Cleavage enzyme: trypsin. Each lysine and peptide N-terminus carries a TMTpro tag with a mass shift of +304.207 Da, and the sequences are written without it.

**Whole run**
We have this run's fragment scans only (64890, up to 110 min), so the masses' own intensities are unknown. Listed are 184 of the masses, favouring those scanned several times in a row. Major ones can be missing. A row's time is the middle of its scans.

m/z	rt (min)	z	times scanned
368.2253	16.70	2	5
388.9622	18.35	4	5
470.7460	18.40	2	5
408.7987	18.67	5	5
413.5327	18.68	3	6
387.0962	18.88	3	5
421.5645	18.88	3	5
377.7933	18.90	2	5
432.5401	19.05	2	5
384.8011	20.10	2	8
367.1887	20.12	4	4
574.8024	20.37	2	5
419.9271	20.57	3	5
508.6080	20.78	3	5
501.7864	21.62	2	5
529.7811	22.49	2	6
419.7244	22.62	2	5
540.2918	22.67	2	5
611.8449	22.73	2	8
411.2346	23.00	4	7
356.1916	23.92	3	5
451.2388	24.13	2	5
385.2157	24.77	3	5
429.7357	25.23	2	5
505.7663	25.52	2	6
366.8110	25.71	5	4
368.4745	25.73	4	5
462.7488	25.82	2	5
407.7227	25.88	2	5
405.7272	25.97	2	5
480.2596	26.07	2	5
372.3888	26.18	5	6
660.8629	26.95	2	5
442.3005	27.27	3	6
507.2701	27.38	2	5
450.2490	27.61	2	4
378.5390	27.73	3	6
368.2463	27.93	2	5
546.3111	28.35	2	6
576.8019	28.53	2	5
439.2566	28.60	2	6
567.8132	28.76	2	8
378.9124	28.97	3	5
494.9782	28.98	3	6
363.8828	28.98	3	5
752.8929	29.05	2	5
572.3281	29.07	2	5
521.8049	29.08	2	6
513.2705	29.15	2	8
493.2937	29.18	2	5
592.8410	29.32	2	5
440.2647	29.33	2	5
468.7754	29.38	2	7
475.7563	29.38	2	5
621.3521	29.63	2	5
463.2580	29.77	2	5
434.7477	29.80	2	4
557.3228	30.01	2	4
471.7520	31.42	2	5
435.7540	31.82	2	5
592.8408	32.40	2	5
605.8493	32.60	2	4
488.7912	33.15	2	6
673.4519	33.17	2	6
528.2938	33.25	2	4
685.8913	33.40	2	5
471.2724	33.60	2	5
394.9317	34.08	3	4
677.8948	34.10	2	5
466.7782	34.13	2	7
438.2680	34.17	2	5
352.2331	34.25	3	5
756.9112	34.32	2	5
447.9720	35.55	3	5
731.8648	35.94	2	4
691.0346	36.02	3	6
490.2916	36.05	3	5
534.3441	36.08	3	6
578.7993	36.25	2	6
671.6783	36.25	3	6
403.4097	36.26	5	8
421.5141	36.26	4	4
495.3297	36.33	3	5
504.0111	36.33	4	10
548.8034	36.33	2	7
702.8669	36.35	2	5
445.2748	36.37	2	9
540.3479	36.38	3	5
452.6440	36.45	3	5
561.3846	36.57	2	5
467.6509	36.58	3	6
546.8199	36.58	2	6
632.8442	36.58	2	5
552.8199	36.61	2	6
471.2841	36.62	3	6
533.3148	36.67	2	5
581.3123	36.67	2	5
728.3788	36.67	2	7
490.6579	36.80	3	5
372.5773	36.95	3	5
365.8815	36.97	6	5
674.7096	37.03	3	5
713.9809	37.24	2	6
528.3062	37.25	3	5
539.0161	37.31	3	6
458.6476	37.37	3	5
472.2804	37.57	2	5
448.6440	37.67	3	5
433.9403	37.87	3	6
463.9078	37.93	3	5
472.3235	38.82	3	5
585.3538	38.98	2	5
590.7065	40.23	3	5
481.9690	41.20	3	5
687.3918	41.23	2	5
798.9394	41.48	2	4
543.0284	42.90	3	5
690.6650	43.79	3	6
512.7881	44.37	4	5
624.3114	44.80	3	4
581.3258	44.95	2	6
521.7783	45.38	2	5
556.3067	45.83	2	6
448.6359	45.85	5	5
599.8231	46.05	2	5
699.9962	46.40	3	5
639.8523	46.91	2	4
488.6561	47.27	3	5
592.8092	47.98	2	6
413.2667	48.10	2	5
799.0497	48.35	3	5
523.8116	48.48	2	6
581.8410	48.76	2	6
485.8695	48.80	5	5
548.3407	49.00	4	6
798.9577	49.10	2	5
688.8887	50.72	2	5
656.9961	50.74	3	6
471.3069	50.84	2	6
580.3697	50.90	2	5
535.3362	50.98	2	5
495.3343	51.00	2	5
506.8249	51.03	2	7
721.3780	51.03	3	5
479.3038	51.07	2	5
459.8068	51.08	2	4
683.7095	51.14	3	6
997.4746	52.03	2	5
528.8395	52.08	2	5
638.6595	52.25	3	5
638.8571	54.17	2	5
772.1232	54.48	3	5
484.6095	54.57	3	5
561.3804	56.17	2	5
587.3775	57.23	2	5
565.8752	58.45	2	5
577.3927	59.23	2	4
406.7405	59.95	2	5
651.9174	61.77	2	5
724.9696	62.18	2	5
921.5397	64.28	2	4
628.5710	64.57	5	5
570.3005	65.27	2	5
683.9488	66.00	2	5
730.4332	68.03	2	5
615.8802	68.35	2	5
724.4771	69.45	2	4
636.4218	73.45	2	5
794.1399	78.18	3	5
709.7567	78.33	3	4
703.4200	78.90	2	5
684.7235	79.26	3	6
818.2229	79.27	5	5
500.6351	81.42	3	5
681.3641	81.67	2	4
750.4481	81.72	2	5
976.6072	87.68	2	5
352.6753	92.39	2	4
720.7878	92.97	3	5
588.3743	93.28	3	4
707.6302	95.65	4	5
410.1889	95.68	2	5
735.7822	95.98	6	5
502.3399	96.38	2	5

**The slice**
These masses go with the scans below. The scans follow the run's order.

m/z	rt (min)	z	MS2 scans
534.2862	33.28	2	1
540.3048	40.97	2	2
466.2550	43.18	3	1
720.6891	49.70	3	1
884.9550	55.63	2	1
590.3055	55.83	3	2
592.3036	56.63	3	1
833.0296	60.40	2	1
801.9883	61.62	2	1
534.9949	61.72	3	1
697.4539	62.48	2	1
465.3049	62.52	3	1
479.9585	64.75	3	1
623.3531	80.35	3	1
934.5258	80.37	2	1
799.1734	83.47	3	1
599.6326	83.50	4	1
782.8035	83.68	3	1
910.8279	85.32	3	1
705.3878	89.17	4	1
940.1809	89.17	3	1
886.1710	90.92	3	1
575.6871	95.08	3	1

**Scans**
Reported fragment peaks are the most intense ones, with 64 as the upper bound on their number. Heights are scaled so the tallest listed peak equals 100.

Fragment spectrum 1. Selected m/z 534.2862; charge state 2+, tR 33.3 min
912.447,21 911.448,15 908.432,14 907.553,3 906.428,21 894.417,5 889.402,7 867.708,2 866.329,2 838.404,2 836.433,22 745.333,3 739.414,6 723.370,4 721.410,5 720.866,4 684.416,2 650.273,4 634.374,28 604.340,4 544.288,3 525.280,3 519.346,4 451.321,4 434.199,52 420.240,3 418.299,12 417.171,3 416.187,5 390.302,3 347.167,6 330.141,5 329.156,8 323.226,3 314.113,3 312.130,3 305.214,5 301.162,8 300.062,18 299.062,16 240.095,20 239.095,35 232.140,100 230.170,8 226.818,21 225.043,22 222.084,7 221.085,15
Sequence: LTDSN[Deamidated]GR, 0.98
Marked peaks:
912.447,21[n/a] 911.448,15[n/a] 908.432,14[n/a] 907.553,3[n/a] 906.428,21[n/a] 894.417,5[n/a] 889.402,7[n/a] 867.708,2[n/a] 866.329,2[n/a] 838.404,2[n/a] 836.433,22[b5] 745.333,3[n/a] 739.414,6[n/a] 723.370,4[n/a] 721.410,5[b4] 720.866,4[n/a] 684.416,2[n/a] 650.273,4[y6] 634.374,28[b3] 604.340,4[n/a] 544.288,3[n/a] 525.280,3[prec-H2O++] 519.346,4[b2] 451.321,4[n/a] 434.199,52[y4] 420.240,3[n/a] 418.299,12[b1] 417.171,3[y4-NH3] 416.187,5[y4-H2O] 390.302,3[a1] 347.167,6[y3] 330.141,5[y3-NH3] 329.156,8[y3-H2O] 323.226,3[n/a] 314.113,3[n/a] 312.130,3[n/a] 305.214,5[intact tag] 301.162,8[n/a] 300.062,18[n/a] 299.062,16[n/a] 240.095,20[n/a] 239.095,35[n/a] 232.140,100[y2] 230.170,8[n/a] 226.818,21[n/a] 225.043,22[n/a] 222.084,7[n/a] 221.085,15[n/a]

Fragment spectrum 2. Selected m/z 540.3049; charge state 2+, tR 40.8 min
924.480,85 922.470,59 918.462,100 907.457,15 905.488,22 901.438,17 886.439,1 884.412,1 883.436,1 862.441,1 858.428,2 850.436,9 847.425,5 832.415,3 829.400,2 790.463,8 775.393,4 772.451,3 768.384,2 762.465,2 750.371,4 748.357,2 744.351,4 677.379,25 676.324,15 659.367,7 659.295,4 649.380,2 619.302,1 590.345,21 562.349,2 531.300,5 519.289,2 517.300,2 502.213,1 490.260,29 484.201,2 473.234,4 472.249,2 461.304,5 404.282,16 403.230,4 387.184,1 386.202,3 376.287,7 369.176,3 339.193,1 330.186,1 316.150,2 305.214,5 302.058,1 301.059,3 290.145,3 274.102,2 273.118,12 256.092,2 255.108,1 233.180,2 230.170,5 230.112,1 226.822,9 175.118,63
Sequence: VGESLDR, 0.99
Marked peaks:
924.480,85[n/a] 922.470,59[n/a] 918.462,100[n/a] 907.457,15[n/a] 905.488,22[b6] 901.438,17[n/a] 886.439,1[n/a] 884.412,1[n/a] 883.436,1[n/a] 862.441,1[n/a] 858.428,2[n/a] 850.436,9[n/a] 847.425,5[n/a] 832.415,3[n/a] 829.400,2[n/a] 790.463,8[b5] 775.393,4[n/a] 772.451,3[b5-H2O] 768.384,2[n/a] 762.465,2[a5] 750.371,4[n/a] 748.357,2[n/a] 744.351,4[n/a] 677.379,25[b4] 676.324,15[y6] 659.367,7[b4-H2O] 659.295,4[y6-NH3] 649.380,2[a4] 619.302,1[y5] 590.345,21[b3] 562.349,2[a3] 531.300,5[prec-H2O++] 519.289,2[n/a] 517.300,2[n/a] 502.213,1[n/a] 490.260,29[y4] 484.201,2[n/a] 473.234,4[y4-NH3] 472.249,2[y4-H2O] 461.304,5[b2] 404.282,16[b1] 403.230,4[y3] 387.184,1[int. GESL] 386.202,3[y3-NH3] 376.287,7[a1] 369.176,3[n/a] 339.193,1[n/a] 330.186,1[n/a] 316.150,2[int. SLD] 305.214,5[intact tag] 302.058,1[n/a] 301.059,3[n/a] 290.145,3[y2] 274.102,2[int. GES] 273.118,12[y2-NH3] 256.092,2[int. GES-H2O] 255.108,1[n/a] 233.180,2[n/a] 230.170,5[n/a] 230.112,1[n/a] 226.822,9[n/a] 175.118,63[y1]

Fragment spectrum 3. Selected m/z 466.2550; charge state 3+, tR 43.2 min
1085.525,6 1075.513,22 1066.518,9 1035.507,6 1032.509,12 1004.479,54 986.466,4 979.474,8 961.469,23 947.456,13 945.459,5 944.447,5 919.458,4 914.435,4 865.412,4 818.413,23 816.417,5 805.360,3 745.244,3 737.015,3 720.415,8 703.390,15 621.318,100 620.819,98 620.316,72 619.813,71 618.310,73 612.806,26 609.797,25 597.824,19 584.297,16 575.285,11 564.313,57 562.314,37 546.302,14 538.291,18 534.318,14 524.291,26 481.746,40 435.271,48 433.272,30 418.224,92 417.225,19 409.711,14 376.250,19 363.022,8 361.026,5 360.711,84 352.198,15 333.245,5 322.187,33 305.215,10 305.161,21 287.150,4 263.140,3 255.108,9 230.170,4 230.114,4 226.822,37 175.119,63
Sequence: AGEDREIFR, 0.99
Marked peaks:
1085.525,6[n/a] 1075.513,22[n/a] 1066.518,9[n/a] 1035.507,6[n/a] 1032.509,12[n/a] 1004.479,54[y8-NH3] 986.466,4[n/a] 979.474,8[n/a] 961.469,23[n/a] 947.456,13[y7-NH3] 945.459,5[b6-NH3] 944.447,5[n/a] 919.458,4[n/a] 914.435,4[n/a] 865.412,4[n/a] 818.413,23[y6-NH3] 816.417,5[b5-NH3] 805.360,3[n/a] 745.244,3[n/a] 737.015,3[n/a] 720.415,8[y5] 703.390,15[y5-NH3] 621.318,100[n/a] 620.819,98[n/a] 620.316,72[n/a] 619.813,71[n/a] 618.310,73[n/a] 612.806,26[n/a] 609.797,25[n/a] 597.824,19[n/a] 584.297,16[n/a] 575.285,11[n/a] 564.313,57[y4] 562.314,37[b3] 546.302,14[y4-H2O] 538.291,18[b7++] 534.318,14[a3] 524.291,26[n/a] 481.746,40[b6++] 435.271,48[y3] 433.272,30[b2] 418.224,92[y6++] 417.225,19[b5++] 409.711,14[y6-NH3++] 376.250,19[b1] 363.022,8[n/a] 361.026,5[n/a] 360.711,84[y5++] 352.198,15[y5-NH3++] 333.245,5[n/a] 322.187,33[y2] 305.215,10[intact tag] 305.161,21[y2-NH3] 287.150,4[n/a] 263.140,3[n/a] 255.108,9[n/a] 230.170,4[n/a] 230.114,4[n/a] 226.822,37[n/a] 175.119,63[y1]

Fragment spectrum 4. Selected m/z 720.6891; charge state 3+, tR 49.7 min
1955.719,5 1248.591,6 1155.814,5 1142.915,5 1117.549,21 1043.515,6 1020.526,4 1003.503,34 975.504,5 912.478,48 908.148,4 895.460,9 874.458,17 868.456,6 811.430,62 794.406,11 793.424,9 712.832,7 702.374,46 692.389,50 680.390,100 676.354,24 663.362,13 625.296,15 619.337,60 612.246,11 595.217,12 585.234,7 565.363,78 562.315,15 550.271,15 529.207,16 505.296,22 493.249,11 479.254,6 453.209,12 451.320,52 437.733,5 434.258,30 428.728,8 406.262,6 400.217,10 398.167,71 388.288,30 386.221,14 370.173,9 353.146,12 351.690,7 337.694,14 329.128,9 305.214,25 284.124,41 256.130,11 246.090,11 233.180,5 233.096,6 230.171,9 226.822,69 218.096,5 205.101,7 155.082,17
Sequence: EAGGTPGENMTMDNK, 0.99
Marked peaks:
1955.719,5[n/a] 1248.591,6[b10] 1155.814,5[n/a] 1142.915,5[n/a] 1117.549,21[b9] 1043.515,6[y6] 1020.526,4[n/a] 1003.503,34[b8] 975.504,5[a8] 912.478,48[y5] 908.148,4[n/a] 895.460,9[y5-NH3] 874.458,17[b7] 868.456,6[n/a] 811.430,62[y4] 794.406,11[y4-NH3] 793.424,9[y4-H2O] 712.832,7[n/a] 702.374,46[b5-H2O] 692.389,50[n/a] 680.390,100[y3] 676.354,24[n/a] 663.362,13[y3-NH3] 625.296,15[n/a] 619.337,60[b4] 612.246,11[n/a] 595.217,12[n/a] 585.234,7[n/a] 565.363,78[y2] 562.315,15[b3] 550.271,15[n/a] 529.207,16[int. PGENM] 505.296,22[b2] 493.249,11[n/a] 479.254,6[n/a] 453.209,12[n/a] 451.320,52[y1] 437.733,5[n/a] 434.258,30[b1] 428.728,8[n/a] 406.262,6[a1] 400.217,10[n/a] 398.167,71[int. PGEN] 388.288,30[n/a] 386.221,14[n/a] 370.173,9[n/a] 353.146,12[n/a] 351.690,7[n/a] 337.694,14[n/a] 329.128,9[n/a] 305.214,25[intact tag] 284.124,41[int. PGE] 256.130,11[int. GTP] 246.090,11[int. NM] 233.180,5[n/a] 233.096,6[int. MT] 230.171,9[n/a] 226.822,69[n/a] 218.096,5[int. NM-CO] 205.101,7[int. MT-CO] 155.082,17[int. PG]

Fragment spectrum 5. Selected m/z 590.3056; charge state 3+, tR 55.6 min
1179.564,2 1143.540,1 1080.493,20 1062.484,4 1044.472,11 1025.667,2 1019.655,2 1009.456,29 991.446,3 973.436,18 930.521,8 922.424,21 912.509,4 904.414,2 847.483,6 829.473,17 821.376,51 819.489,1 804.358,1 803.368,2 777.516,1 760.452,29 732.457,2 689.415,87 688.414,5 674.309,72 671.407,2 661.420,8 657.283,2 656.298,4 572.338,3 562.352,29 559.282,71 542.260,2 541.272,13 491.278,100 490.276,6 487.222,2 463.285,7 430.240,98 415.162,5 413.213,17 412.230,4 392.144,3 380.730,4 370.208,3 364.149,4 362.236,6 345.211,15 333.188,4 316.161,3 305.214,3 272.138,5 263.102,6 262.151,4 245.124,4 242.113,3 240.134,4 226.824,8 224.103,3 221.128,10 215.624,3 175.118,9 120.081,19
Sequence: GEVVASTFDEPASR, 0.99
Marked peaks:
1179.564,2[y11] 1143.540,1[n/a] 1080.493,20[y10] 1062.484,4[y10-H2O] 1044.472,11[n/a] 1025.667,2[n/a] 1019.655,2[n/a] 1009.456,29[y9] 991.446,3[y9-H2O] 973.436,18[n/a] 930.521,8[b7-H2O] 922.424,21[y8] 912.509,4[n/a] 904.414,2[y8-H2O] 847.483,6[b6] 829.473,17[b6-H2O] 821.376,51[y7] 819.489,1[a6] 804.358,1[y7-NH3] 803.368,2[y7-H2O] 777.516,1[n/a] 760.452,29[b5] 732.457,2[a5] 689.415,87[b4] 688.414,5[n/a] 674.309,72[y6] 671.407,2[b4-H2O] 661.420,8[a4] 657.283,2[y6-NH3] 656.298,4[y6-H2O] 572.338,3[b3-H2O] 562.352,29[a3] 559.282,71[y5] 542.260,2[y5-NH3] 541.272,13[y5-H2O] 491.278,100[b2] 490.276,6[n/a] 487.222,2[n/a] 463.285,7[a2] 430.240,98[y4] 415.162,5[n/a] 413.213,17[y4-NH3] 412.230,4[y4-H2O] 392.144,3[int. FDE] 380.730,4[n/a] 370.208,3[n/a] 364.149,4[int. TFD] 362.236,6[b1] 345.211,15[n/a] 333.188,4[y3] 316.161,3[y3-NH3] 305.214,3[intact tag] 272.138,5[n/a] 263.102,6[int. FD] 262.151,4[y2] 245.124,4[y2-NH3] 242.113,3[n/a] 240.134,4[n/a] 226.824,8[n/a] 224.103,3[n/a] 221.128,10[n/a] 215.624,3[y4++] 175.118,9[y1] 120.081,19[imm(F)]

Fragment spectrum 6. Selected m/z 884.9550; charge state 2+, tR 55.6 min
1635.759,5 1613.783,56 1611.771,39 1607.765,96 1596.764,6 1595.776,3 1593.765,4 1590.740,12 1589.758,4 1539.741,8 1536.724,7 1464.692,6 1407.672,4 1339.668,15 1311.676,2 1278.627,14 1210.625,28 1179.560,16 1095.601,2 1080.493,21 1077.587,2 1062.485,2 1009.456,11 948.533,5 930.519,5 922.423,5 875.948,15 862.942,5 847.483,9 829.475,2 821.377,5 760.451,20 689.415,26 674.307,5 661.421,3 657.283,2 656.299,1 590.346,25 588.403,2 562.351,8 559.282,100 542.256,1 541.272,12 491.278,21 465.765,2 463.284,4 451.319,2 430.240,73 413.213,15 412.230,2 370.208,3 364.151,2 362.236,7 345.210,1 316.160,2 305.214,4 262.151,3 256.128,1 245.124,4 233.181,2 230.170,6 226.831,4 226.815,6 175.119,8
Same neutral mass as scan 5, at another charge and at about the same time. Recurring here: that scan's y4, y5, y6, y7, y8, y9, y10 and y11.
Sequence: GEVVASTFDEPASR, 0.99
Marked peaks:
1635.759,5[n/a] 1613.783,56[n/a] 1611.771,39[n/a] 1607.765,96[n/a] 1596.764,6[n/a] 1595.776,3[n/a] 1593.765,4[n/a] 1590.740,12[n/a] 1589.758,4[n/a] 1539.741,8[n/a] 1536.724,7[n/a] 1464.692,6[n/a] 1407.672,4[y13] 1339.668,15[b10] 1311.676,2[a10] 1278.627,14[y12] 1210.625,28[b9] 1179.560,16[y11] 1095.601,2[b8] 1080.493,21[y10] 1077.587,2[b8-H2O] 1062.485,2[y10-H2O] 1009.456,11[y9] 948.533,5[b7] 930.519,5[b7-H2O] 922.423,5[y8] 875.948,15[prec-H2O++] 862.942,5[n/a] 847.483,9[b6] 829.475,2[b6-H2O] 821.377,5[y7] 760.451,20[b5] 689.415,26[b4] 674.307,5[y6] 661.421,3[a4] 657.283,2[y6-NH3] 656.299,1[y6-H2O] 590.346,25[b3] 588.403,2[n/a] 562.351,8[a3] 559.282,100[y5] 542.256,1[y5-NH3] 541.272,12[y5-H2O] 491.278,21[b2] 465.765,2[n/a] 463.284,4[a2] 451.319,2[n/a] 430.240,73[y4] 413.213,15[y4-NH3] 412.230,2[y4-H2O] 370.208,3[n/a] 364.151,2[int. TFD] 362.236,7[b1] 345.210,1[n/a] 316.160,2[y3-NH3] 305.214,4[intact tag] 262.151,3[y2] 256.128,1[int. PAS] 245.124,4[y2-NH3] 233.181,2[n/a] 230.170,6[n/a] 226.831,4[n/a] 226.815,6[n/a] 175.119,8[y1]

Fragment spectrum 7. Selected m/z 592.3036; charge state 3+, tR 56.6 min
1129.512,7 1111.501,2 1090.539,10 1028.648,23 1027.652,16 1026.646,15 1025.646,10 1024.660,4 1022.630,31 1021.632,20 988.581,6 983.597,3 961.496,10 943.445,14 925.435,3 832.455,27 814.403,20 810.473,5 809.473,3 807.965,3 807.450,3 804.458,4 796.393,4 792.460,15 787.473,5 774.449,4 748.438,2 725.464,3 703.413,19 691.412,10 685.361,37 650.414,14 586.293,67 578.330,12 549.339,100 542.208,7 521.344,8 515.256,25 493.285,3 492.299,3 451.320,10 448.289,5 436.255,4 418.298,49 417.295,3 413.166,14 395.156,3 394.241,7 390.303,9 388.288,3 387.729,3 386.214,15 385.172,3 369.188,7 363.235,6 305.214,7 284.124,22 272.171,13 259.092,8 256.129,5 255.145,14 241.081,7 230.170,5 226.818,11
Sequence: LMPGEEEVAENPR, 0.99
Marked peaks:
1129.512,7[y10] 1111.501,2[y10-H2O] 1090.539,10[b7] 1028.648,23[n/a] 1027.652,16[n/a] 1026.646,15[n/a] 1025.646,10[n/a] 1024.660,4[n/a] 1022.630,31[n/a] 1021.632,20[n/a] 988.581,6[n/a] 983.597,3[n/a] 961.496,10[b6] 943.445,14[y8] 925.435,3[y8-H2O] 832.455,27[b5] 814.403,20[y7] 810.473,5[n/a] 809.473,3[n/a] 807.965,3[n/a] 807.450,3[n/a] 804.458,4[a5] 796.393,4[y7-H2O] 792.460,15[n/a] 787.473,5[n/a] 774.449,4[n/a] 748.438,2[n/a] 725.464,3[n/a] 703.413,19[b4] 691.412,10[n/a] 685.361,37[y6] 650.414,14[n/a] 586.293,67[y5] 578.330,12[n/a] 549.339,100[b2] 542.208,7[int. PGEEE] 521.344,8[a2] 515.256,25[y4] 493.285,3[n/a] 492.299,3[n/a] 451.320,10[n/a] 448.289,5[n/a] 436.255,4[n/a] 418.298,49[b1] 417.295,3[n/a] 413.166,14[int. PGEE] 395.156,3[n/a] 394.241,7[n/a] 390.303,9[a1] 388.288,3[n/a] 387.729,3[n/a] 386.214,15[y3] 385.172,3[n/a] 369.188,7[y3-NH3] 363.235,6[n/a] 305.214,7[intact tag] 284.124,22[int. PGE] 272.171,13[y2] 259.092,8[int. EE] 256.129,5[n/a] 255.145,14[y2-NH3] 241.081,7[int. EE-H2O] 230.170,5[n/a] 226.818,11[n/a]
Likely co-fragmented peptide: MAALTPVHAQK/3 at m/z 592.35, with 451.320 y1 | 578.330 b3 | 650.414 y3 | 691.412 b4 | 787.473 y4 | 792.460 b5 | 983.597 y6 | 988.581 b7

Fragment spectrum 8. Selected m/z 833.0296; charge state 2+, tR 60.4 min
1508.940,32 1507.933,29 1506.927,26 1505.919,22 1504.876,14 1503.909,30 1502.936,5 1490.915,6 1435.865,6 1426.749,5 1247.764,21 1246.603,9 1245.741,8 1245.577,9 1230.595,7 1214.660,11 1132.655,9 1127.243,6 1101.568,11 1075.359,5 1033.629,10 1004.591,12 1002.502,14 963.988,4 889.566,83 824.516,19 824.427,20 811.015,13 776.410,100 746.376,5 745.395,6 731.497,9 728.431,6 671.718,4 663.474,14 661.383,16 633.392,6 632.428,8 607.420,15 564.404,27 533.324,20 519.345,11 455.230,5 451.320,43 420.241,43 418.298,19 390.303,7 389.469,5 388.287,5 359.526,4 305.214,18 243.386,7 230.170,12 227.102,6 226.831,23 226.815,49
Sequence: LTIVTPEKR, 0.90
Marked peaks:
1508.940,32[n/a] 1507.933,29[n/a] 1506.927,26[n/a] 1505.919,22[n/a] 1504.876,14[n/a] 1503.909,30[n/a] 1502.936,5[n/a] 1490.915,6[n/a] 1435.865,6[n/a] 1426.749,5[n/a] 1247.764,21[y8] 1246.603,9[n/a] 1245.741,8[n/a] 1245.577,9[n/a] 1230.595,7[n/a] 1214.660,11[n/a] 1132.655,9[n/a] 1127.243,6[n/a] 1101.568,11[n/a] 1075.359,5[n/a] 1033.629,10[y6] 1004.591,12[n/a] 1002.502,14[n/a] 963.988,4[n/a] 889.566,83[n/a] 824.516,19[prec-NH3++] 824.427,20[n/a] 811.015,13[n/a] 776.410,100[n/a] 746.376,5[n/a] 745.395,6[n/a] 731.497,9[b4] 728.431,6[n/a] 671.718,4[n/a] 663.474,14[n/a] 661.383,16[n/a] 633.392,6[n/a] 632.428,8[b3] 607.420,15[y2] 564.404,27[n/a] 533.324,20[n/a] 519.345,11[b2] 455.230,5[n/a] 451.320,43[n/a] 420.241,43[n/a] 418.298,19[b1] 390.303,7[a1] 389.469,5[n/a] 388.287,5[n/a] 359.526,4[n/a] 305.214,18[intact tag] 243.386,7[n/a] 230.170,12[n/a] 227.102,6[n/a] 226.831,23[n/a] 226.815,49[n/a]
Likely co-fragmented peptide: DIQDPEVIK/2 at m/z 832.99, with 451.320 y1 | 533.324 b2 | 564.404 y2 | 661.383 b3 | 663.474 y3 | 776.410 b4 | 889.566 y5 | 1002.502 b6 | 1004.591 y6 | 1101.568 b7 | 1132.655 y7 | 1214.660 b8 | 1245.741 y8

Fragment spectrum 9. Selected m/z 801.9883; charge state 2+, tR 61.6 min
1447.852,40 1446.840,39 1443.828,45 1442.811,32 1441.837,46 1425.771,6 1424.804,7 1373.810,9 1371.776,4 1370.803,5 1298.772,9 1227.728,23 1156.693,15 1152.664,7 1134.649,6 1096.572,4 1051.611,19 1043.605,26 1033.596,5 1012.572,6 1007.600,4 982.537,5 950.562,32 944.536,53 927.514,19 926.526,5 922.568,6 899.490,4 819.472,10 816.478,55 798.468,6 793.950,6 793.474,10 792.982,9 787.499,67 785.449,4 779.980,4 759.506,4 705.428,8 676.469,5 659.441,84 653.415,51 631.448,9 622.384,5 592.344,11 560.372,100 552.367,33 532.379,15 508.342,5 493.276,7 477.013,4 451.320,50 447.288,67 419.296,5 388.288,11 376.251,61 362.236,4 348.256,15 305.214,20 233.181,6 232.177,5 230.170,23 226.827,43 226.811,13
Sequence: AALVQYTTK, 0.99
Marked peaks:
1447.852,40[n/a] 1446.840,39[n/a] 1443.828,45[n/a] 1442.811,32[n/a] 1441.837,46[n/a] 1425.771,6[n/a] 1424.804,7[n/a] 1373.810,9[n/a] 1371.776,4[n/a] 1370.803,5[n/a] 1298.772,9[n/a] 1227.728,23[y8] 1156.693,15[y7] 1152.664,7[b8] 1134.649,6[b8-H2O] 1096.572,4[n/a] 1051.611,19[b7] 1043.605,26[y6] 1033.596,5[b7-H2O] 1012.572,6[n/a] 1007.600,4[n/a] 982.537,5[n/a] 950.562,32[b6] 944.536,53[y5] 927.514,19[y5-NH3] 926.526,5[y5-H2O] 922.568,6[a6] 899.490,4[n/a] 819.472,10[n/a] 816.478,55[y4] 798.468,6[y4-H2O] 793.950,6[n/a] 793.474,10[prec-NH3++] 792.982,9[prec-H2O++] 787.499,67[b5] 785.449,4[n/a] 779.980,4[n/a] 759.506,4[a5] 705.428,8[n/a] 676.469,5[n/a] 659.441,84[b4] 653.415,51[y3] 631.448,9[a4] 622.384,5[n/a] 592.344,11[n/a] 560.372,100[b3] 552.367,33[y2] 532.379,15[a3] 508.342,5[n/a] 493.276,7[n/a] 477.013,4[n/a] 451.320,50[y1] 447.288,67[b2] 419.296,5[a2] 388.288,11[n/a] 376.251,61[b1] 362.236,4[n/a] 348.256,15[a1] 305.214,20[intact tag] 233.181,6[n/a] 232.177,5[n/a] 230.170,23[n/a] 226.827,43[n/a] 226.811,13[n/a]
Likely co-fragmented peptide: GMVLNYNGK/2 at m/z 802.46, with 493.276 b2 | 508.342 y2 | 592.344 b3 | 622.384 y3 | 705.428 b4 | 785.449 y4 | 819.472 b5 | 899.490 y5 | 982.537 b6 | 1012.572 y6 | 1096.572 b7

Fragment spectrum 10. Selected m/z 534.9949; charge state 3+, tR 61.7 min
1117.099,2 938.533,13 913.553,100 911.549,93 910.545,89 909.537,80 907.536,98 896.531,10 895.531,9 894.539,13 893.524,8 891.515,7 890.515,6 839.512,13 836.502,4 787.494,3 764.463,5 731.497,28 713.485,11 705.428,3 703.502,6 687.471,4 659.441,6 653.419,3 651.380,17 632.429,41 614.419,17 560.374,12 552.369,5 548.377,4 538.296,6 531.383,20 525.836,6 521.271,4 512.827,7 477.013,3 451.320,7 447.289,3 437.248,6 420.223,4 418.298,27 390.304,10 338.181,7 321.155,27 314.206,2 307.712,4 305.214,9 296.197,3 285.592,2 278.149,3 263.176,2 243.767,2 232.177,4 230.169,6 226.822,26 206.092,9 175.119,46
Same neutral mass as scan 9, in a different charge state and at about the same time. The peaks in common include that scan's b2, b3, b4, b5, y1, y2 and y3.
Sequence: AALVQYTTK, 0.90
Marked peaks:
1117.099,2[n/a] 938.533,13[n/a] 913.553,100[n/a] 911.549,93[n/a] 910.545,89[n/a] 909.537,80[n/a] 907.536,98[n/a] 896.531,10[n/a] 895.531,9[n/a] 894.539,13[n/a] 893.524,8[n/a] 891.515,7[n/a] 890.515,6[n/a] 839.512,13[n/a] 836.502,4[n/a] 787.494,3[b5] 764.463,5[n/a] 731.497,28[n/a] 713.485,11[n/a] 705.428,3[n/a] 703.502,6[n/a] 687.471,4[n/a] 659.441,6[b4] 653.419,3[y3] 651.380,17[n/a] 632.429,41[n/a] 614.419,17[n/a] 560.374,12[b3] 552.369,5[y2] 548.377,4[n/a] 538.296,6[n/a] 531.383,20[n/a] 525.836,6[n/a] 521.271,4[n/a] 512.827,7[n/a] 477.013,3[n/a] 451.320,7[y1] 447.289,3[b2] 437.248,6[n/a] 420.223,4[n/a] 418.298,27[n/a] 390.304,10[n/a] 338.181,7[n/a] 321.155,27[n/a] 314.206,2[n/a] 307.712,4[n/a] 305.214,9[intact tag] 296.197,3[n/a] 285.592,2[n/a] 278.149,3[n/a] 263.176,2[n/a] 243.767,2[n/a] 232.177,4[n/a] 230.169,6[n/a] 226.822,26[n/a] 206.092,9[n/a] 175.119,46[n/a]

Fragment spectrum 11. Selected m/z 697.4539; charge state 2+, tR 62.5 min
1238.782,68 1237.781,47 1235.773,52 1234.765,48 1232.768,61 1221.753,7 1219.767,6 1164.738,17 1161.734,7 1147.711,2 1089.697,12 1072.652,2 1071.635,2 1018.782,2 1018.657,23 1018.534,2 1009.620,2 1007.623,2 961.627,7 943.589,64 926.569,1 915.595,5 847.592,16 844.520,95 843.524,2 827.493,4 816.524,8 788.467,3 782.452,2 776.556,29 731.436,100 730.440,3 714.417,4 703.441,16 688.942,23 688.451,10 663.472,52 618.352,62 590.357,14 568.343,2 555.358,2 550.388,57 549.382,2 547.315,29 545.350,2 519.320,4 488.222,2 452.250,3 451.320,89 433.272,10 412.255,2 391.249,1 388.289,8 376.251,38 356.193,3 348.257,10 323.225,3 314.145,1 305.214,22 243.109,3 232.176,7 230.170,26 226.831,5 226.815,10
Sequence: AGNALLVK, 0.99
Marked peaks:
1238.782,68[n/a] 1237.781,47[n/a] 1235.773,52[n/a] 1234.765,48[n/a] 1232.768,61[n/a] 1221.753,7[n/a] 1219.767,6[n/a] 1164.738,17[n/a] 1161.734,7[n/a] 1147.711,2[n/a] 1089.697,12[n/a] 1072.652,2[n/a] 1071.635,2[n/a] 1018.782,2[n/a] 1018.657,23[y7] 1018.534,2[n/a] 1009.620,2[n/a] 1007.623,2[n/a] 961.627,7[y6] 943.589,64[b7] 926.569,1[b7-NH3] 915.595,5[a7] 847.592,16[y5] 844.520,95[b6] 843.524,2[n/a] 827.493,4[b6-NH3] 816.524,8[a6] 788.467,3[n/a] 782.452,2[n/a] 776.556,29[y4] 731.436,100[b5] 730.440,3[n/a] 714.417,4[n/a] 703.441,16[a5] 688.942,23[prec-NH3++] 688.451,10[prec-H2O++] 663.472,52[y3] 618.352,62[b4] 590.357,14[a4] 568.343,2[n/a] 555.358,2[n/a] 550.388,57[y2] 549.382,2[n/a] 547.315,29[b3] 545.350,2[n/a] 519.320,4[a3] 488.222,2[n/a] 452.250,3[n/a] 451.320,89[y1] 433.272,10[b2] 412.255,2[int. NALL] 391.249,1[n/a] 388.289,8[n/a] 376.251,38[b1] 356.193,3[int. GNAL] 348.257,10[a1] 323.225,3[n/a] 314.145,1[n/a] 305.214,22[intact tag] 243.109,3[int. GNA] 232.176,7[n/a] 230.170,26[n/a] 226.831,5[n/a] 226.815,10[n/a]

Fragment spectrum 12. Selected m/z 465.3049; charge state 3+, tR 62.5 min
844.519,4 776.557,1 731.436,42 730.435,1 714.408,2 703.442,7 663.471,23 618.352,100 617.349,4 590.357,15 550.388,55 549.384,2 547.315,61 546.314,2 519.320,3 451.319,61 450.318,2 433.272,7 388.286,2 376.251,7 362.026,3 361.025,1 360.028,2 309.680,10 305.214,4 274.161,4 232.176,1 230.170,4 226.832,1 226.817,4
The same neutral mass as scan 11, in a different charge state and at about the same time. The peaks in common include that scan's b3, b4, b5, b6, y1, y2, y3 and y4.
Sequence: AGNALLVK, 0.99
Marked peaks:
844.519,4[b6] 776.557,1[y4] 731.436,42[b5] 730.435,1[n/a] 714.408,2[b5-NH3] 703.442,7[a5] 663.471,23[y3] 618.352,100[b4] 617.349,4[n/a] 590.357,15[a4] 550.388,55[y2] 549.384,2[n/a] 547.315,61[b3] 546.314,2[n/a] 519.320,3[a3] 451.319,61[y1] 450.318,2[n/a] 433.272,7[b2] 388.286,2[n/a] 376.251,7[b1] 362.026,3[n/a] 361.025,1[n/a] 360.028,2[n/a] 309.680,10[n/a] 305.214,4[intact tag] 274.161,4[n/a] 232.176,1[n/a] 230.170,4[n/a] 226.832,1[n/a] 226.817,4[n/a]

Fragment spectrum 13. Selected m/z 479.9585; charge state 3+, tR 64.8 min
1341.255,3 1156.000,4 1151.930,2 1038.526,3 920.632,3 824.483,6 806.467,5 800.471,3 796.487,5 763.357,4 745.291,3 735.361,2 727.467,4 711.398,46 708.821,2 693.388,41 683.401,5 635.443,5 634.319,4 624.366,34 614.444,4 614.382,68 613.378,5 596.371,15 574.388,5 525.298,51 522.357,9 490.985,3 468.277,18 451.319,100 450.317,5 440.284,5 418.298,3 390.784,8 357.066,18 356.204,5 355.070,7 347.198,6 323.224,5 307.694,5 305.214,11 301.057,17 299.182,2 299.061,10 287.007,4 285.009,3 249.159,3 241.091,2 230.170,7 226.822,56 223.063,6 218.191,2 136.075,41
Sequence: YGVSLYK, 0.99
Marked peaks:
1341.255,3[n/a] 1156.000,4[n/a] 1151.930,2[n/a] 1038.526,3[n/a] 920.632,3[n/a] 824.483,6[b5] 806.467,5[b5-H2O] 800.471,3[n/a] 796.487,5[y4-H2O] 763.357,4[n/a] 745.291,3[n/a] 735.361,2[n/a] 727.467,4[y3] 711.398,46[b4] 708.821,2[n/a] 693.388,41[b4-H2O] 683.401,5[a4] 635.443,5[n/a] 634.319,4[n/a] 624.366,34[b3] 614.444,4[n/a] 614.382,68[y2] 613.378,5[n/a] 596.371,15[a3] 574.388,5[n/a] 525.298,51[b2] 522.357,9[n/a] 490.985,3[n/a] 468.277,18[b1] 451.319,100[y1] 450.317,5[n/a] 440.284,5[a1] 418.298,3[n/a] 390.784,8[n/a] 357.066,18[n/a] 356.204,5[n/a] 355.070,7[n/a] 347.198,6[n/a] 323.224,5[n/a] 307.694,5[y2++] 305.214,11[intact tag] 301.057,17[n/a] 299.182,2[y2-NH3++] 299.061,10[n/a] 287.007,4[n/a] 285.009,3[n/a] 249.159,3[n/a] 241.091,2[n/a] 230.170,7[n/a] 226.822,56[n/a] 223.063,6[n/a] 218.191,2[n/a] 136.075,41[imm(Y)]

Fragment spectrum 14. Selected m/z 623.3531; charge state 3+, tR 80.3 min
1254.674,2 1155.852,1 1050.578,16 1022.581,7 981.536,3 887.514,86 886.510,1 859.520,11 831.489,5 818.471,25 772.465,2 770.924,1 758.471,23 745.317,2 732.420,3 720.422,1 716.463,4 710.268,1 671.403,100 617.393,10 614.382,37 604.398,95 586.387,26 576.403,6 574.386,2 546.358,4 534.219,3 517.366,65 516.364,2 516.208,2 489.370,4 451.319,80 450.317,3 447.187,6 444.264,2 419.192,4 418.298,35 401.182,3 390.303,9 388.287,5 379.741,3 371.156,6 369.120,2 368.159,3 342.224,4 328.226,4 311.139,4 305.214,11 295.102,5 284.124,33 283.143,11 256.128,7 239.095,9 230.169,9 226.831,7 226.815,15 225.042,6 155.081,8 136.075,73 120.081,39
Sequence: LVSPGEYFGYK, 0.99
Marked peaks:
1254.674,2[b9] 1155.852,1[n/a] 1050.578,16[b7] 1022.581,7[a7] 981.536,3[y5] 887.514,86[b6] 886.510,1[n/a] 859.520,11[a6] 831.489,5[n/a] 818.471,25[y4] 772.465,2[n/a] 770.924,1[n/a] 758.471,23[b5] 745.317,2[n/a] 732.420,3[n/a] 720.422,1[n/a] 716.463,4[n/a] 710.268,1[n/a] 671.403,100[y3] 617.393,10[n/a] 614.382,37[y2] 604.398,95[b3] 586.387,26[b3-H2O] 576.403,6[a3] 574.386,2[n/a] 546.358,4[n/a] 534.219,3[n/a] 517.366,65[b2] 516.364,2[n/a] 516.208,2[n/a] 489.370,4[a2] 451.319,80[y1] 450.317,3[n/a] 447.187,6[int. PGEY] 444.264,2[n/a] 419.192,4[n/a] 418.298,35[b1] 401.182,3[n/a] 390.303,9[a1] 388.287,5[n/a] 379.741,3[n/a] 371.156,6[int. SPGE] 369.120,2[n/a] 368.159,3[int. YFG] 342.224,4[n/a] 328.226,4[n/a] 311.139,4[int. YF] 305.214,11[intact tag] 295.102,5[n/a] 284.124,33[int. PGE] 283.143,11[int. YF-CO] 256.128,7[n/a] 239.095,9[n/a] 230.169,9[n/a] 226.831,7[n/a] 226.815,15[n/a] 225.042,6[n/a] 155.081,8[int. PG] 136.075,73[imm(Y)] 120.081,39[imm(F)]

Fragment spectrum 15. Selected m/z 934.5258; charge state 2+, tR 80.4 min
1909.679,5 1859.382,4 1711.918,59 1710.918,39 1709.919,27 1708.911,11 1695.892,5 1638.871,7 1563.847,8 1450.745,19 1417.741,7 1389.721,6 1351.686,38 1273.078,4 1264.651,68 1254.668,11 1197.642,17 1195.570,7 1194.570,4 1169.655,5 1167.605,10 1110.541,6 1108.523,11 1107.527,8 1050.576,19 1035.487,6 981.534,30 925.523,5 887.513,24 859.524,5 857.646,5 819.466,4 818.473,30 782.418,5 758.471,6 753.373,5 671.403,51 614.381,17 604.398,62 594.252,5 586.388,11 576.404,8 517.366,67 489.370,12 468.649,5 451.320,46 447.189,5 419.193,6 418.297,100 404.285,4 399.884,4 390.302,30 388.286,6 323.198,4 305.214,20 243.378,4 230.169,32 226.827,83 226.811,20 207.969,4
The same neutral mass as scan 14, in a different charge state and at about the same time. The peaks in common include scan 14's b6, b7, b9, y1, y2, y3, y4 and y5.
Sequence: LVSPGEYFGYK, 0.99
Marked peaks:
1909.679,5[n/a] 1859.382,4[n/a] 1711.918,59[n/a] 1710.918,39[n/a] 1709.919,27[n/a] 1708.911,11[n/a] 1695.892,5[n/a] 1638.871,7[n/a] 1563.847,8[n/a] 1450.745,19[y10] 1417.741,7[b10] 1389.721,6[n/a] 1351.686,38[y9] 1273.078,4[n/a] 1264.651,68[y8] 1254.668,11[b9] 1197.642,17[b8] 1195.570,7[n/a] 1194.570,4[n/a] 1169.655,5[a8] 1167.605,10[y7] 1110.541,6[n/a] 1108.523,11[n/a] 1107.527,8[n/a] 1050.576,19[b7] 1035.487,6[n/a] 981.534,30[y5] 925.523,5[prec-H2O++] 887.513,24[b6] 859.524,5[a6] 857.646,5[n/a] 819.466,4[n/a] 818.473,30[y4] 782.418,5[n/a] 758.471,6[b5] 753.373,5[n/a] 671.403,51[y3] 614.381,17[y2] 604.398,62[b3] 594.252,5[int. PGEYF] 586.388,11[b3-H2O] 576.404,8[a3] 517.366,67[b2] 489.370,12[a2] 468.649,5[n/a] 451.320,46[y1] 447.189,5[int. PGEY] 419.193,6[n/a] 418.297,100[b1] 404.285,4[n/a] 399.884,4[n/a] 390.302,30[a1] 388.286,6[n/a] 323.198,4[n/a] 305.214,20[intact tag] 243.378,4[n/a] 230.169,32[n/a] 226.827,83[n/a] 226.811,20[n/a] 207.969,4[n/a]

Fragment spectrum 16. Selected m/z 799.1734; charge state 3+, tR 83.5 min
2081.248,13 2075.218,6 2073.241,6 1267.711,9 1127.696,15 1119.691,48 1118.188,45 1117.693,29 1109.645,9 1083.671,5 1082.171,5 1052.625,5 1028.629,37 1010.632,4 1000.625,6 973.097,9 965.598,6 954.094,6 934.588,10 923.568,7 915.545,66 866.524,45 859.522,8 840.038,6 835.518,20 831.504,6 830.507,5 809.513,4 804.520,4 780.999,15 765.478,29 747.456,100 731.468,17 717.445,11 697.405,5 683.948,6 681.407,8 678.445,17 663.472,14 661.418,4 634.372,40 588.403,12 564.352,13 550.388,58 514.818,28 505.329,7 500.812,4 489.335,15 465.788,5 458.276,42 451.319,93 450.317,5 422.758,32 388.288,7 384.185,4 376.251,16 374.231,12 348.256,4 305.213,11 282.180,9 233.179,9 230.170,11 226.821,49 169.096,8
Sequence: AIVEAAGLKVGDIVK, 0.99
Marked peaks:
2081.248,13[n/a] 2075.218,6[n/a] 2073.241,6[n/a] 1267.711,9[n/a] 1127.696,15[n/a] 1119.691,48[n/a] 1118.188,45[n/a] 1117.693,29[n/a] 1109.645,9[n/a] 1083.671,5[n/a] 1082.171,5[n/a] 1052.625,5[n/a] 1028.629,37[n/a] 1010.632,4[y14++] 1000.625,6[n/a] 973.097,9[b14++] 965.598,6[n/a] 954.094,6[y13++] 934.588,10[y6] 923.568,7[b13++] 915.545,66[n/a] 866.524,45[n/a] 859.522,8[b6] 840.038,6[y11++] 835.518,20[y5] 831.504,6[n/a] 830.507,5[n/a] 809.513,4[b11++] 804.520,4[y10++] 780.999,15[b10++] 765.478,29[n/a] 747.456,100[n/a] 731.468,17[b9++] 717.445,11[b4] 697.405,5[n/a] 683.948,6[y7++] 681.407,8[n/a] 678.445,17[n/a] 663.472,14[y3] 661.418,4[n/a] 634.372,40[n/a] 588.403,12[b3] 564.352,13[n/a] 550.388,58[y2] 514.818,28[n/a] 505.329,7[n/a] 500.812,4[n/a] 489.335,15[b2] 465.788,5[n/a] 458.276,42[n/a] 451.319,93[y1] 450.317,5[n/a] 422.758,32[n/a] 388.288,7[n/a] 384.185,4[n/a] 376.251,16[b1] 374.231,12[n/a] 348.256,4[a1] 305.213,11[intact tag] 282.180,9[n/a] 233.179,9[n/a] 230.170,11[n/a] 226.821,49[n/a] 169.096,8[n/a]

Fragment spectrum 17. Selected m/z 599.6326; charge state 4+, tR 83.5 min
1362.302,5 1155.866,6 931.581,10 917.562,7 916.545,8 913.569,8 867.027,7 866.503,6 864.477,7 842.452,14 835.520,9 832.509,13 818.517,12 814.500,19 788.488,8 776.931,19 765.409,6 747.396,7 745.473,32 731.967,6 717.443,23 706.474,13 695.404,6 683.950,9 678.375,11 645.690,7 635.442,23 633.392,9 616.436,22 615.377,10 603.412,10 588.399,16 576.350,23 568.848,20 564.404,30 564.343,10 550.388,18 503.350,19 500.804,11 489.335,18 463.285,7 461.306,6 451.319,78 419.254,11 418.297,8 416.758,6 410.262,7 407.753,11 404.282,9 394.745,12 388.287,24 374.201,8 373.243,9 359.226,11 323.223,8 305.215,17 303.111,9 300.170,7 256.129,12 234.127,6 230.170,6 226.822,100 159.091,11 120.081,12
The same neutral mass as scan 16, at another charge and at about the same time. Recurring here: that scan's b2, b3, b4, y1, y2, y5 and y7++.
Sequence: AIVEAAGLKVGDIVK, 0.99
Marked peaks:
1362.302,5[n/a] 1155.866,6[n/a] 931.581,10[n/a] 917.562,7[y6-NH3] 916.545,8[b7] 913.569,8[n/a] 867.027,7[b12++] 866.503,6[n/a] 864.477,7[n/a] 842.452,14[n/a] 835.520,9[y5] 832.509,13[n/a] 818.517,12[n/a] 814.500,19[n/a] 788.488,8[b5] 776.931,19[n/a] 765.409,6[n/a] 747.396,7[n/a] 745.473,32[n/a] 731.967,6[n/a] 717.443,23[b4] 706.474,13[n/a] 695.404,6[n/a] 683.950,9[y7++] 678.375,11[n/a] 645.690,7[n/a] 635.442,23[n/a] 633.392,9[n/a] 616.436,22[n/a] 615.377,10[n/a] 603.412,10[int. GLK] 588.399,16[b3] 576.350,23[n/a] 568.848,20[n/a] 564.404,30[n/a] 564.343,10[n/a] 550.388,18[y2] 503.350,19[n/a] 500.804,11[n/a] 489.335,18[b2] 463.285,7[n/a] 461.306,6[n/a] 451.319,78[y1] 419.254,11[n/a] 418.297,8[n/a] 416.758,6[n/a] 410.262,7[n/a] 407.753,11[n/a] 404.282,9[n/a] 394.745,12[n/a] 388.287,24[n/a] 374.201,8[n/a] 373.243,9[n/a] 359.226,11[n/a] 323.223,8[n/a] 305.215,17[intact tag] 303.111,9[n/a] 300.170,7[n/a] 256.129,12[n/a] 234.127,6[n/a] 230.170,6[n/a] 226.822,100[n/a] 159.091,11[n/a] 120.081,12[n/a]

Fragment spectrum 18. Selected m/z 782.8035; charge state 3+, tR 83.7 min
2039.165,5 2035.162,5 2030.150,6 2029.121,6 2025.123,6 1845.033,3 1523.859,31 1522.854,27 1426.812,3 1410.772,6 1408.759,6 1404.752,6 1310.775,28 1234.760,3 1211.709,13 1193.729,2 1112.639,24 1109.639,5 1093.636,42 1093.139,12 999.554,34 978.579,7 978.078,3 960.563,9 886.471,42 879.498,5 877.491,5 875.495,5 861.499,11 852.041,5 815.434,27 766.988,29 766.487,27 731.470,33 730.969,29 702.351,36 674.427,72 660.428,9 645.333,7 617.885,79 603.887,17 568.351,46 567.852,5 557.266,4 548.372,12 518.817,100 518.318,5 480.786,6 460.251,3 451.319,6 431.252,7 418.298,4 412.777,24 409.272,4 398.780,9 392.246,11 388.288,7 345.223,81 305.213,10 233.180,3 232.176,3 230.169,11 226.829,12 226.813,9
Sequence: SKPDVVLLALGANDGLR, 0.99
Marked peaks:
2039.165,5[n/a] 2035.162,5[n/a] 2030.150,6[n/a] 2029.121,6[n/a] 2025.123,6[n/a] 1845.033,3[n/a] 1523.859,31[y15 isotope] 1522.854,27[y15] 1426.812,3[n/a] 1410.772,6[n/a] 1408.759,6[n/a] 1404.752,6[n/a] 1310.775,28[y13] 1234.760,3[b6] 1211.709,13[y12] 1193.729,2[n/a] 1112.639,24[y11] 1109.639,5[n/a] 1093.636,42[n/a] 1093.139,12[n/a] 999.554,34[y10] 978.579,7[y16++ isotope] 978.078,3[y16++] 960.563,9[n/a] 886.471,42[y9] 879.498,5[n/a] 877.491,5[n/a] 875.495,5[n/a] 861.499,11[n/a] 852.041,5[n/a] 815.434,27[y8] 766.988,29[b9++ isotope] 766.487,27[b9++] 731.470,33[b8++ isotope] 730.969,29[b8++] 702.351,36[y7] 674.427,72[b7++] 660.428,9[n/a] 645.333,7[y6] 617.885,79[b6++] 603.887,17[n/a] 568.351,46[b5++] 567.852,5[n/a] 557.266,4[y5-NH3] 548.372,12[n/a] 518.817,100[b4++] 518.318,5[n/a] 480.786,6[n/a] 460.251,3[y4] 451.319,6[n/a] 431.252,7[n/a] 418.298,4[n/a] 412.777,24[b2++] 409.272,4[n/a] 398.780,9[n/a] 392.246,11[b1] 388.288,7[n/a] 345.223,81[y3] 305.213,10[intact tag] 233.180,3[n/a] 232.176,3[n/a] 230.169,11[n/a] 226.829,12[n/a] 226.813,9[n/a]

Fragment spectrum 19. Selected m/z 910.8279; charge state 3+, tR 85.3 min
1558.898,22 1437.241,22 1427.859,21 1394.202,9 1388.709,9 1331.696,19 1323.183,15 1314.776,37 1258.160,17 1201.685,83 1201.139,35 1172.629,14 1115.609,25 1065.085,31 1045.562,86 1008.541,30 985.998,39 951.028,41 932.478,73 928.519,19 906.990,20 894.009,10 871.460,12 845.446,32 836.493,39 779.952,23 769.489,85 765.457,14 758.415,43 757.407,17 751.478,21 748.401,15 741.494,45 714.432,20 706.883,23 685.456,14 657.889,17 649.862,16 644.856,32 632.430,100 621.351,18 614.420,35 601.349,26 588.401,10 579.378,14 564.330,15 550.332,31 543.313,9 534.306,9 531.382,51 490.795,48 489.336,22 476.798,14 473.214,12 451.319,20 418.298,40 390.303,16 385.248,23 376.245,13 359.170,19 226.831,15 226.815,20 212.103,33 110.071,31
Sequence: ALPVTDTTNAWGASIYWQK, 0.90
Marked peaks:
1558.898,22[n/a] 1437.241,22[n/a] 1427.859,21[n/a] 1394.202,9[n/a] 1388.709,9[n/a] 1331.696,19[n/a] 1323.183,15[n/a] 1314.776,37[n/a] 1258.160,17[n/a] 1201.685,83[n/a] 1201.139,35[n/a] 1172.629,14[n/a] 1115.609,25[n/a] 1065.085,31[n/a] 1045.562,86[n/a] 1008.541,30[n/a] 985.998,39[n/a] 951.028,41[n/a] 932.478,73[n/a] 928.519,19[y4] 906.990,20[n/a] 894.009,10[n/a] 871.460,12[n/a] 845.446,32[n/a] 836.493,39[n/a] 779.952,23[n/a] 769.489,85[n/a] 765.457,14[y3] 758.415,43[n/a] 757.407,17[y10++] 751.478,21[n/a] 748.401,15[y10-H2O++] 741.494,45[n/a] 714.432,20[n/a] 706.883,23[n/a] 685.456,14[b4] 657.889,17[n/a] 649.862,16[n/a] 644.856,32[n/a] 632.430,100[n/a] 621.351,18[n/a] 614.420,35[n/a] 601.349,26[n/a] 588.401,10[n/a] 579.378,14[y2] 564.330,15[n/a] 550.332,31[n/a] 543.313,9[n/a] 534.306,9[n/a] 531.382,51[n/a] 490.795,48[n/a] 489.336,22[b2] 476.798,14[n/a] 473.214,12[n/a] 451.319,20[y1] 418.298,40[n/a] 390.303,16[n/a] 385.248,23[n/a] 376.245,13[n/a] 359.170,19[n/a] 226.831,15[n/a] 226.815,20[n/a] 212.103,33[n/a] 110.071,31[n/a]

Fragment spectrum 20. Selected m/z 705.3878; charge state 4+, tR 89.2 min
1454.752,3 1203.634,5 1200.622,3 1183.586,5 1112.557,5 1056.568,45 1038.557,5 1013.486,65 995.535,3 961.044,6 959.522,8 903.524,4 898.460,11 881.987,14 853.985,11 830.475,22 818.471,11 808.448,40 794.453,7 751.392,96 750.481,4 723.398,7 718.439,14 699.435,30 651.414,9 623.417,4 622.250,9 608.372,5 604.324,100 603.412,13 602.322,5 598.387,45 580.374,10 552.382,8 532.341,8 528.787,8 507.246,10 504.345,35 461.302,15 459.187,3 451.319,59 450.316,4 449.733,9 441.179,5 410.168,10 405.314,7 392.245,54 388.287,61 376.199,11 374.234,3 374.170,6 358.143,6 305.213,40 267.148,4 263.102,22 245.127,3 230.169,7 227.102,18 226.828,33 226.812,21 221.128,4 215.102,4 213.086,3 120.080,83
Sequence: SPDFFDVAKFPEMTFK, 0.99
Marked peaks:
1454.752,3[n/a] 1203.634,5[y7] 1200.622,3[n/a] 1183.586,5[b8] 1112.557,5[b7] 1056.568,45[y6] 1038.557,5[y6-H2O] 1013.486,65[b6] 995.535,3[n/a] 961.044,6[y11++] 959.522,8[y5] 903.524,4[y10++] 898.460,11[b5] 881.987,14[b10++] 853.985,11[y9++] 830.475,22[y4] 818.471,11[y8++] 808.448,40[b9++] 794.453,7[n/a] 751.392,96[b4] 750.481,4[int. VAKF] 723.398,7[a4] 718.439,14[int. DVAK] 699.435,30[y3] 651.414,9[int. AKF] 623.417,4[n/a] 622.250,9[int. PDFFD] 608.372,5[n/a] 604.324,100[b3] 603.412,13[int. VAK] 602.322,5[y7++] 598.387,45[y2] 580.374,10[y2-H2O] 552.382,8[n/a] 532.341,8[n/a] 528.787,8[y6++] 507.246,10[n/a] 504.345,35[int. AK] 461.302,15[a2] 459.187,3[int. PEMT] 451.319,59[y1] 450.316,4[n/a] 449.733,9[n/a] 441.179,5[n/a] 410.168,10[int. DFF] 405.314,7[n/a] 392.245,54[b1] 388.287,61[n/a] 376.199,11[n/a] 374.234,3[n/a] 374.170,6[int. FPE] 358.143,6[int. PEM] 305.213,40[intact tag] 267.148,4[n/a] 263.102,22[int. DF] 245.127,3[int. FP] 230.169,7[n/a] 227.102,18[int. PE] 226.828,33[n/a] 226.812,21[n/a] 221.128,4[n/a] 215.102,4[int. DV] 213.086,3[int. PD] 120.080,83[imm(F)]

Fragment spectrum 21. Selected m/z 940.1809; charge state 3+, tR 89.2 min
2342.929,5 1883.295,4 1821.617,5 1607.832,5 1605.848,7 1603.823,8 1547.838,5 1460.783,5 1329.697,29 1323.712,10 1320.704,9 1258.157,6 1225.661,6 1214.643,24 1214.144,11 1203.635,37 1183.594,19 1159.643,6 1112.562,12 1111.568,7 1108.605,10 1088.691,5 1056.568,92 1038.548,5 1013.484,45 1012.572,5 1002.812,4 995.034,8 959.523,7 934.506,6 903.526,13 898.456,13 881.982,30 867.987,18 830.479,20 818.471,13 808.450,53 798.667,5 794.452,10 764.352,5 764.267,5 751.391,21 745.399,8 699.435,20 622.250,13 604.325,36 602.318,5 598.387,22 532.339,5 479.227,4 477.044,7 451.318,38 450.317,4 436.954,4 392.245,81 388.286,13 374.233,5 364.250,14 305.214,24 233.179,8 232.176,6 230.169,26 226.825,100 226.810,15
Same neutral mass as scan 20, at another charge and at about the same time. Shared peaks include scan 20's y3, y4, y5, y6, y7, y7++, y8++ and y10++.
Sequence: SPDFFDVAKFPEMTFK, 0.99
Marked peaks:
2342.929,5[n/a] 1883.295,4[n/a] 1821.617,5[n/a] 1607.832,5[n/a] 1605.848,7[n/a] 1603.823,8[n/a] 1547.838,5[n/a] 1460.783,5[n/a] 1329.697,29[n/a] 1323.712,10[n/a] 1320.704,9[n/a] 1258.157,6[n/a] 1225.661,6[n/a] 1214.643,24[y15++ isotope] 1214.144,11[y15++] 1203.635,37[y7] 1183.594,19[b8] 1159.643,6[n/a] 1112.562,12[b7] 1111.568,7[n/a] 1108.605,10[n/a] 1088.691,5[n/a] 1056.568,92[y6] 1038.548,5[y6-H2O] 1013.484,45[b6] 1012.572,5[n/a] 1002.812,4[n/a] 995.034,8[b12++] 959.523,7[y5] 934.506,6[prec-NH3+++] 903.526,13[y10++] 898.456,13[b5] 881.982,30[b10++] 867.987,18[n/a] 830.479,20[y4] 818.471,13[y8++] 808.450,53[b9++] 798.667,5[n/a] 794.452,10[n/a] 764.352,5[n/a] 764.267,5[n/a] 751.391,21[b4] 745.399,8[n/a] 699.435,20[y3] 622.250,13[int. PDFFD] 604.325,36[b3] 602.318,5[y7++] 598.387,22[y2] 532.339,5[n/a] 479.227,4[n/a] 477.044,7[n/a] 451.318,38[y1] 450.317,4[n/a] 436.954,4[n/a] 392.245,81[b1] 388.286,13[n/a] 374.233,5[n/a] 364.250,14[a1] 305.214,24[intact tag] 233.179,8[n/a] 232.176,6[n/a] 230.169,26[n/a] 226.825,100[n/a] 226.810,15[n/a]

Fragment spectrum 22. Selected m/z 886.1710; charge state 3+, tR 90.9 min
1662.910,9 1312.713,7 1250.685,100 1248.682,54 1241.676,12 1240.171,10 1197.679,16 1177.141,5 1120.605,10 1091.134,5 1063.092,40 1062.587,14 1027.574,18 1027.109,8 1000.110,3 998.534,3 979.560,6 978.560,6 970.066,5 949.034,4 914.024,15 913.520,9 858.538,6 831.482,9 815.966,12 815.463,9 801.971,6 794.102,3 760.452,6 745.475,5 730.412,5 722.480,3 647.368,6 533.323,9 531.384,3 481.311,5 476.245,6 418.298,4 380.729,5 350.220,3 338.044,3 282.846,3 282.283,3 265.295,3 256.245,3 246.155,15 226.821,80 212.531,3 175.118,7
Sequence: LDNLAFPLRDGIPVLLETEAR, 0.99
Marked peaks:
1662.910,9[n/a] 1312.713,7[y12] 1250.685,100[n/a] 1248.682,54[n/a] 1241.676,12[b20++] 1240.171,10[n/a] 1197.679,16[y11] 1177.141,5[n/a] 1120.605,10[n/a] 1091.134,5[b17++] 1063.092,40[n/a] 1062.587,14[y19++] 1027.574,18[y9] 1027.109,8[n/a] 1000.110,3[n/a] 998.534,3[n/a] 979.560,6[b6 isotope] 978.560,6[b6] 970.066,5[b15++] 949.034,4[y17++] 914.024,15[b14++ isotope] 913.520,9[b14++] 858.538,6[n/a] 831.482,9[b5] 815.966,12[b12++ isotope] 815.463,9[b12++] 801.971,6[n/a] 794.102,3[n/a] 760.452,6[b4] 745.475,5[n/a] 730.412,5[b10++] 722.480,3[n/a] 647.368,6[b3] 533.323,9[b2] 531.384,3[n/a] 481.311,5[n/a] 476.245,6[y4] 418.298,4[b1] 380.729,5[n/a] 350.220,3[n/a] 338.044,3[n/a] 282.846,3[n/a] 282.283,3[n/a] 265.295,3[n/a] 256.245,3[n/a] 246.155,15[y2] 226.821,80[n/a] 212.531,3[n/a] 175.118,7[y1]

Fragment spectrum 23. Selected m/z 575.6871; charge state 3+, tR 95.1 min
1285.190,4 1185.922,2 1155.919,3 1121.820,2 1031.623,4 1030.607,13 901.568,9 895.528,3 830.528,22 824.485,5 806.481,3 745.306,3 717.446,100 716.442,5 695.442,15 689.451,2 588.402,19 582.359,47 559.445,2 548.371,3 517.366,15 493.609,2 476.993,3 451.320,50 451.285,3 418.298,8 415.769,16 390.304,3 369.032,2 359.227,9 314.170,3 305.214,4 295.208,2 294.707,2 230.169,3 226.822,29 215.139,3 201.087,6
Sequence: IVAELAELMK, 0.99
Marked peaks:
1285.190,4[n/a] 1185.922,2[n/a] 1155.919,3[n/a] 1121.820,2[n/a] 1031.623,4[n/a] 1030.607,13[b7] 901.568,9[b6] 895.528,3[y5] 830.528,22[b5] 824.485,5[y4] 806.481,3[y4-H2O] 745.306,3[n/a] 717.446,100[b4] 716.442,5[n/a] 695.442,15[y3] 689.451,2[a4] 588.402,19[b3] 582.359,47[y2] 559.445,2[n/a] 548.371,3[n/a] 517.366,15[b2] 493.609,2[n/a] 476.993,3[n/a] 451.320,50[y1] 451.285,3[n/a] 418.298,8[b1] 415.769,16[n/a] 390.304,3[a1] 369.032,2[n/a] 359.227,9[n/a] 314.170,3[int. AEL] 305.214,4[intact tag] 295.208,2[n/a] 294.707,2[n/a] 230.169,3[n/a] 226.822,29[n/a] 215.139,3[n/a] 201.087,6[int. AE]

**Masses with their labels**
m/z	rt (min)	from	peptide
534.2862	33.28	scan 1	LTDSN[Deamidated]GR
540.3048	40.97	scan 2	VGESLDR
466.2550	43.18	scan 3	AGEDREIFR
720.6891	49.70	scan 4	EAGGTPGENMTMDNK
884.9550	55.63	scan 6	GEVVASTFDEPASR
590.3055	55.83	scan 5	GEVVASTFDEPASR
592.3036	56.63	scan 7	LMPGEEEVAENPR
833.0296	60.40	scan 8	LTIVTPEKR
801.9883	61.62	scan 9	AALVQYTTK
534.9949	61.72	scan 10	AALVQYTTK
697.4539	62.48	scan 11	AGNALLVK
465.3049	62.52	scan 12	AGNALLVK
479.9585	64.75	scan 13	YGVSLYK
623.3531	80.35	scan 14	LVSPGEYFGYK
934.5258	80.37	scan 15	LVSPGEYFGYK
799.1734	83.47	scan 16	AIVEAAGLKVGDIVK
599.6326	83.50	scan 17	AIVEAAGLKVGDIVK
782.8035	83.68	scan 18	SKPDVVLLALGANDGLR
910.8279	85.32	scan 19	ALPVTDTTNAWGASIYWQK
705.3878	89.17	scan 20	SPDFFDVAKFPEMTFK
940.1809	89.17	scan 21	SPDFFDVAKFPEMTFK
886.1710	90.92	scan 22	LDNLAFPLRDGIPVLLETEAR
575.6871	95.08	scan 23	IVAELAELMK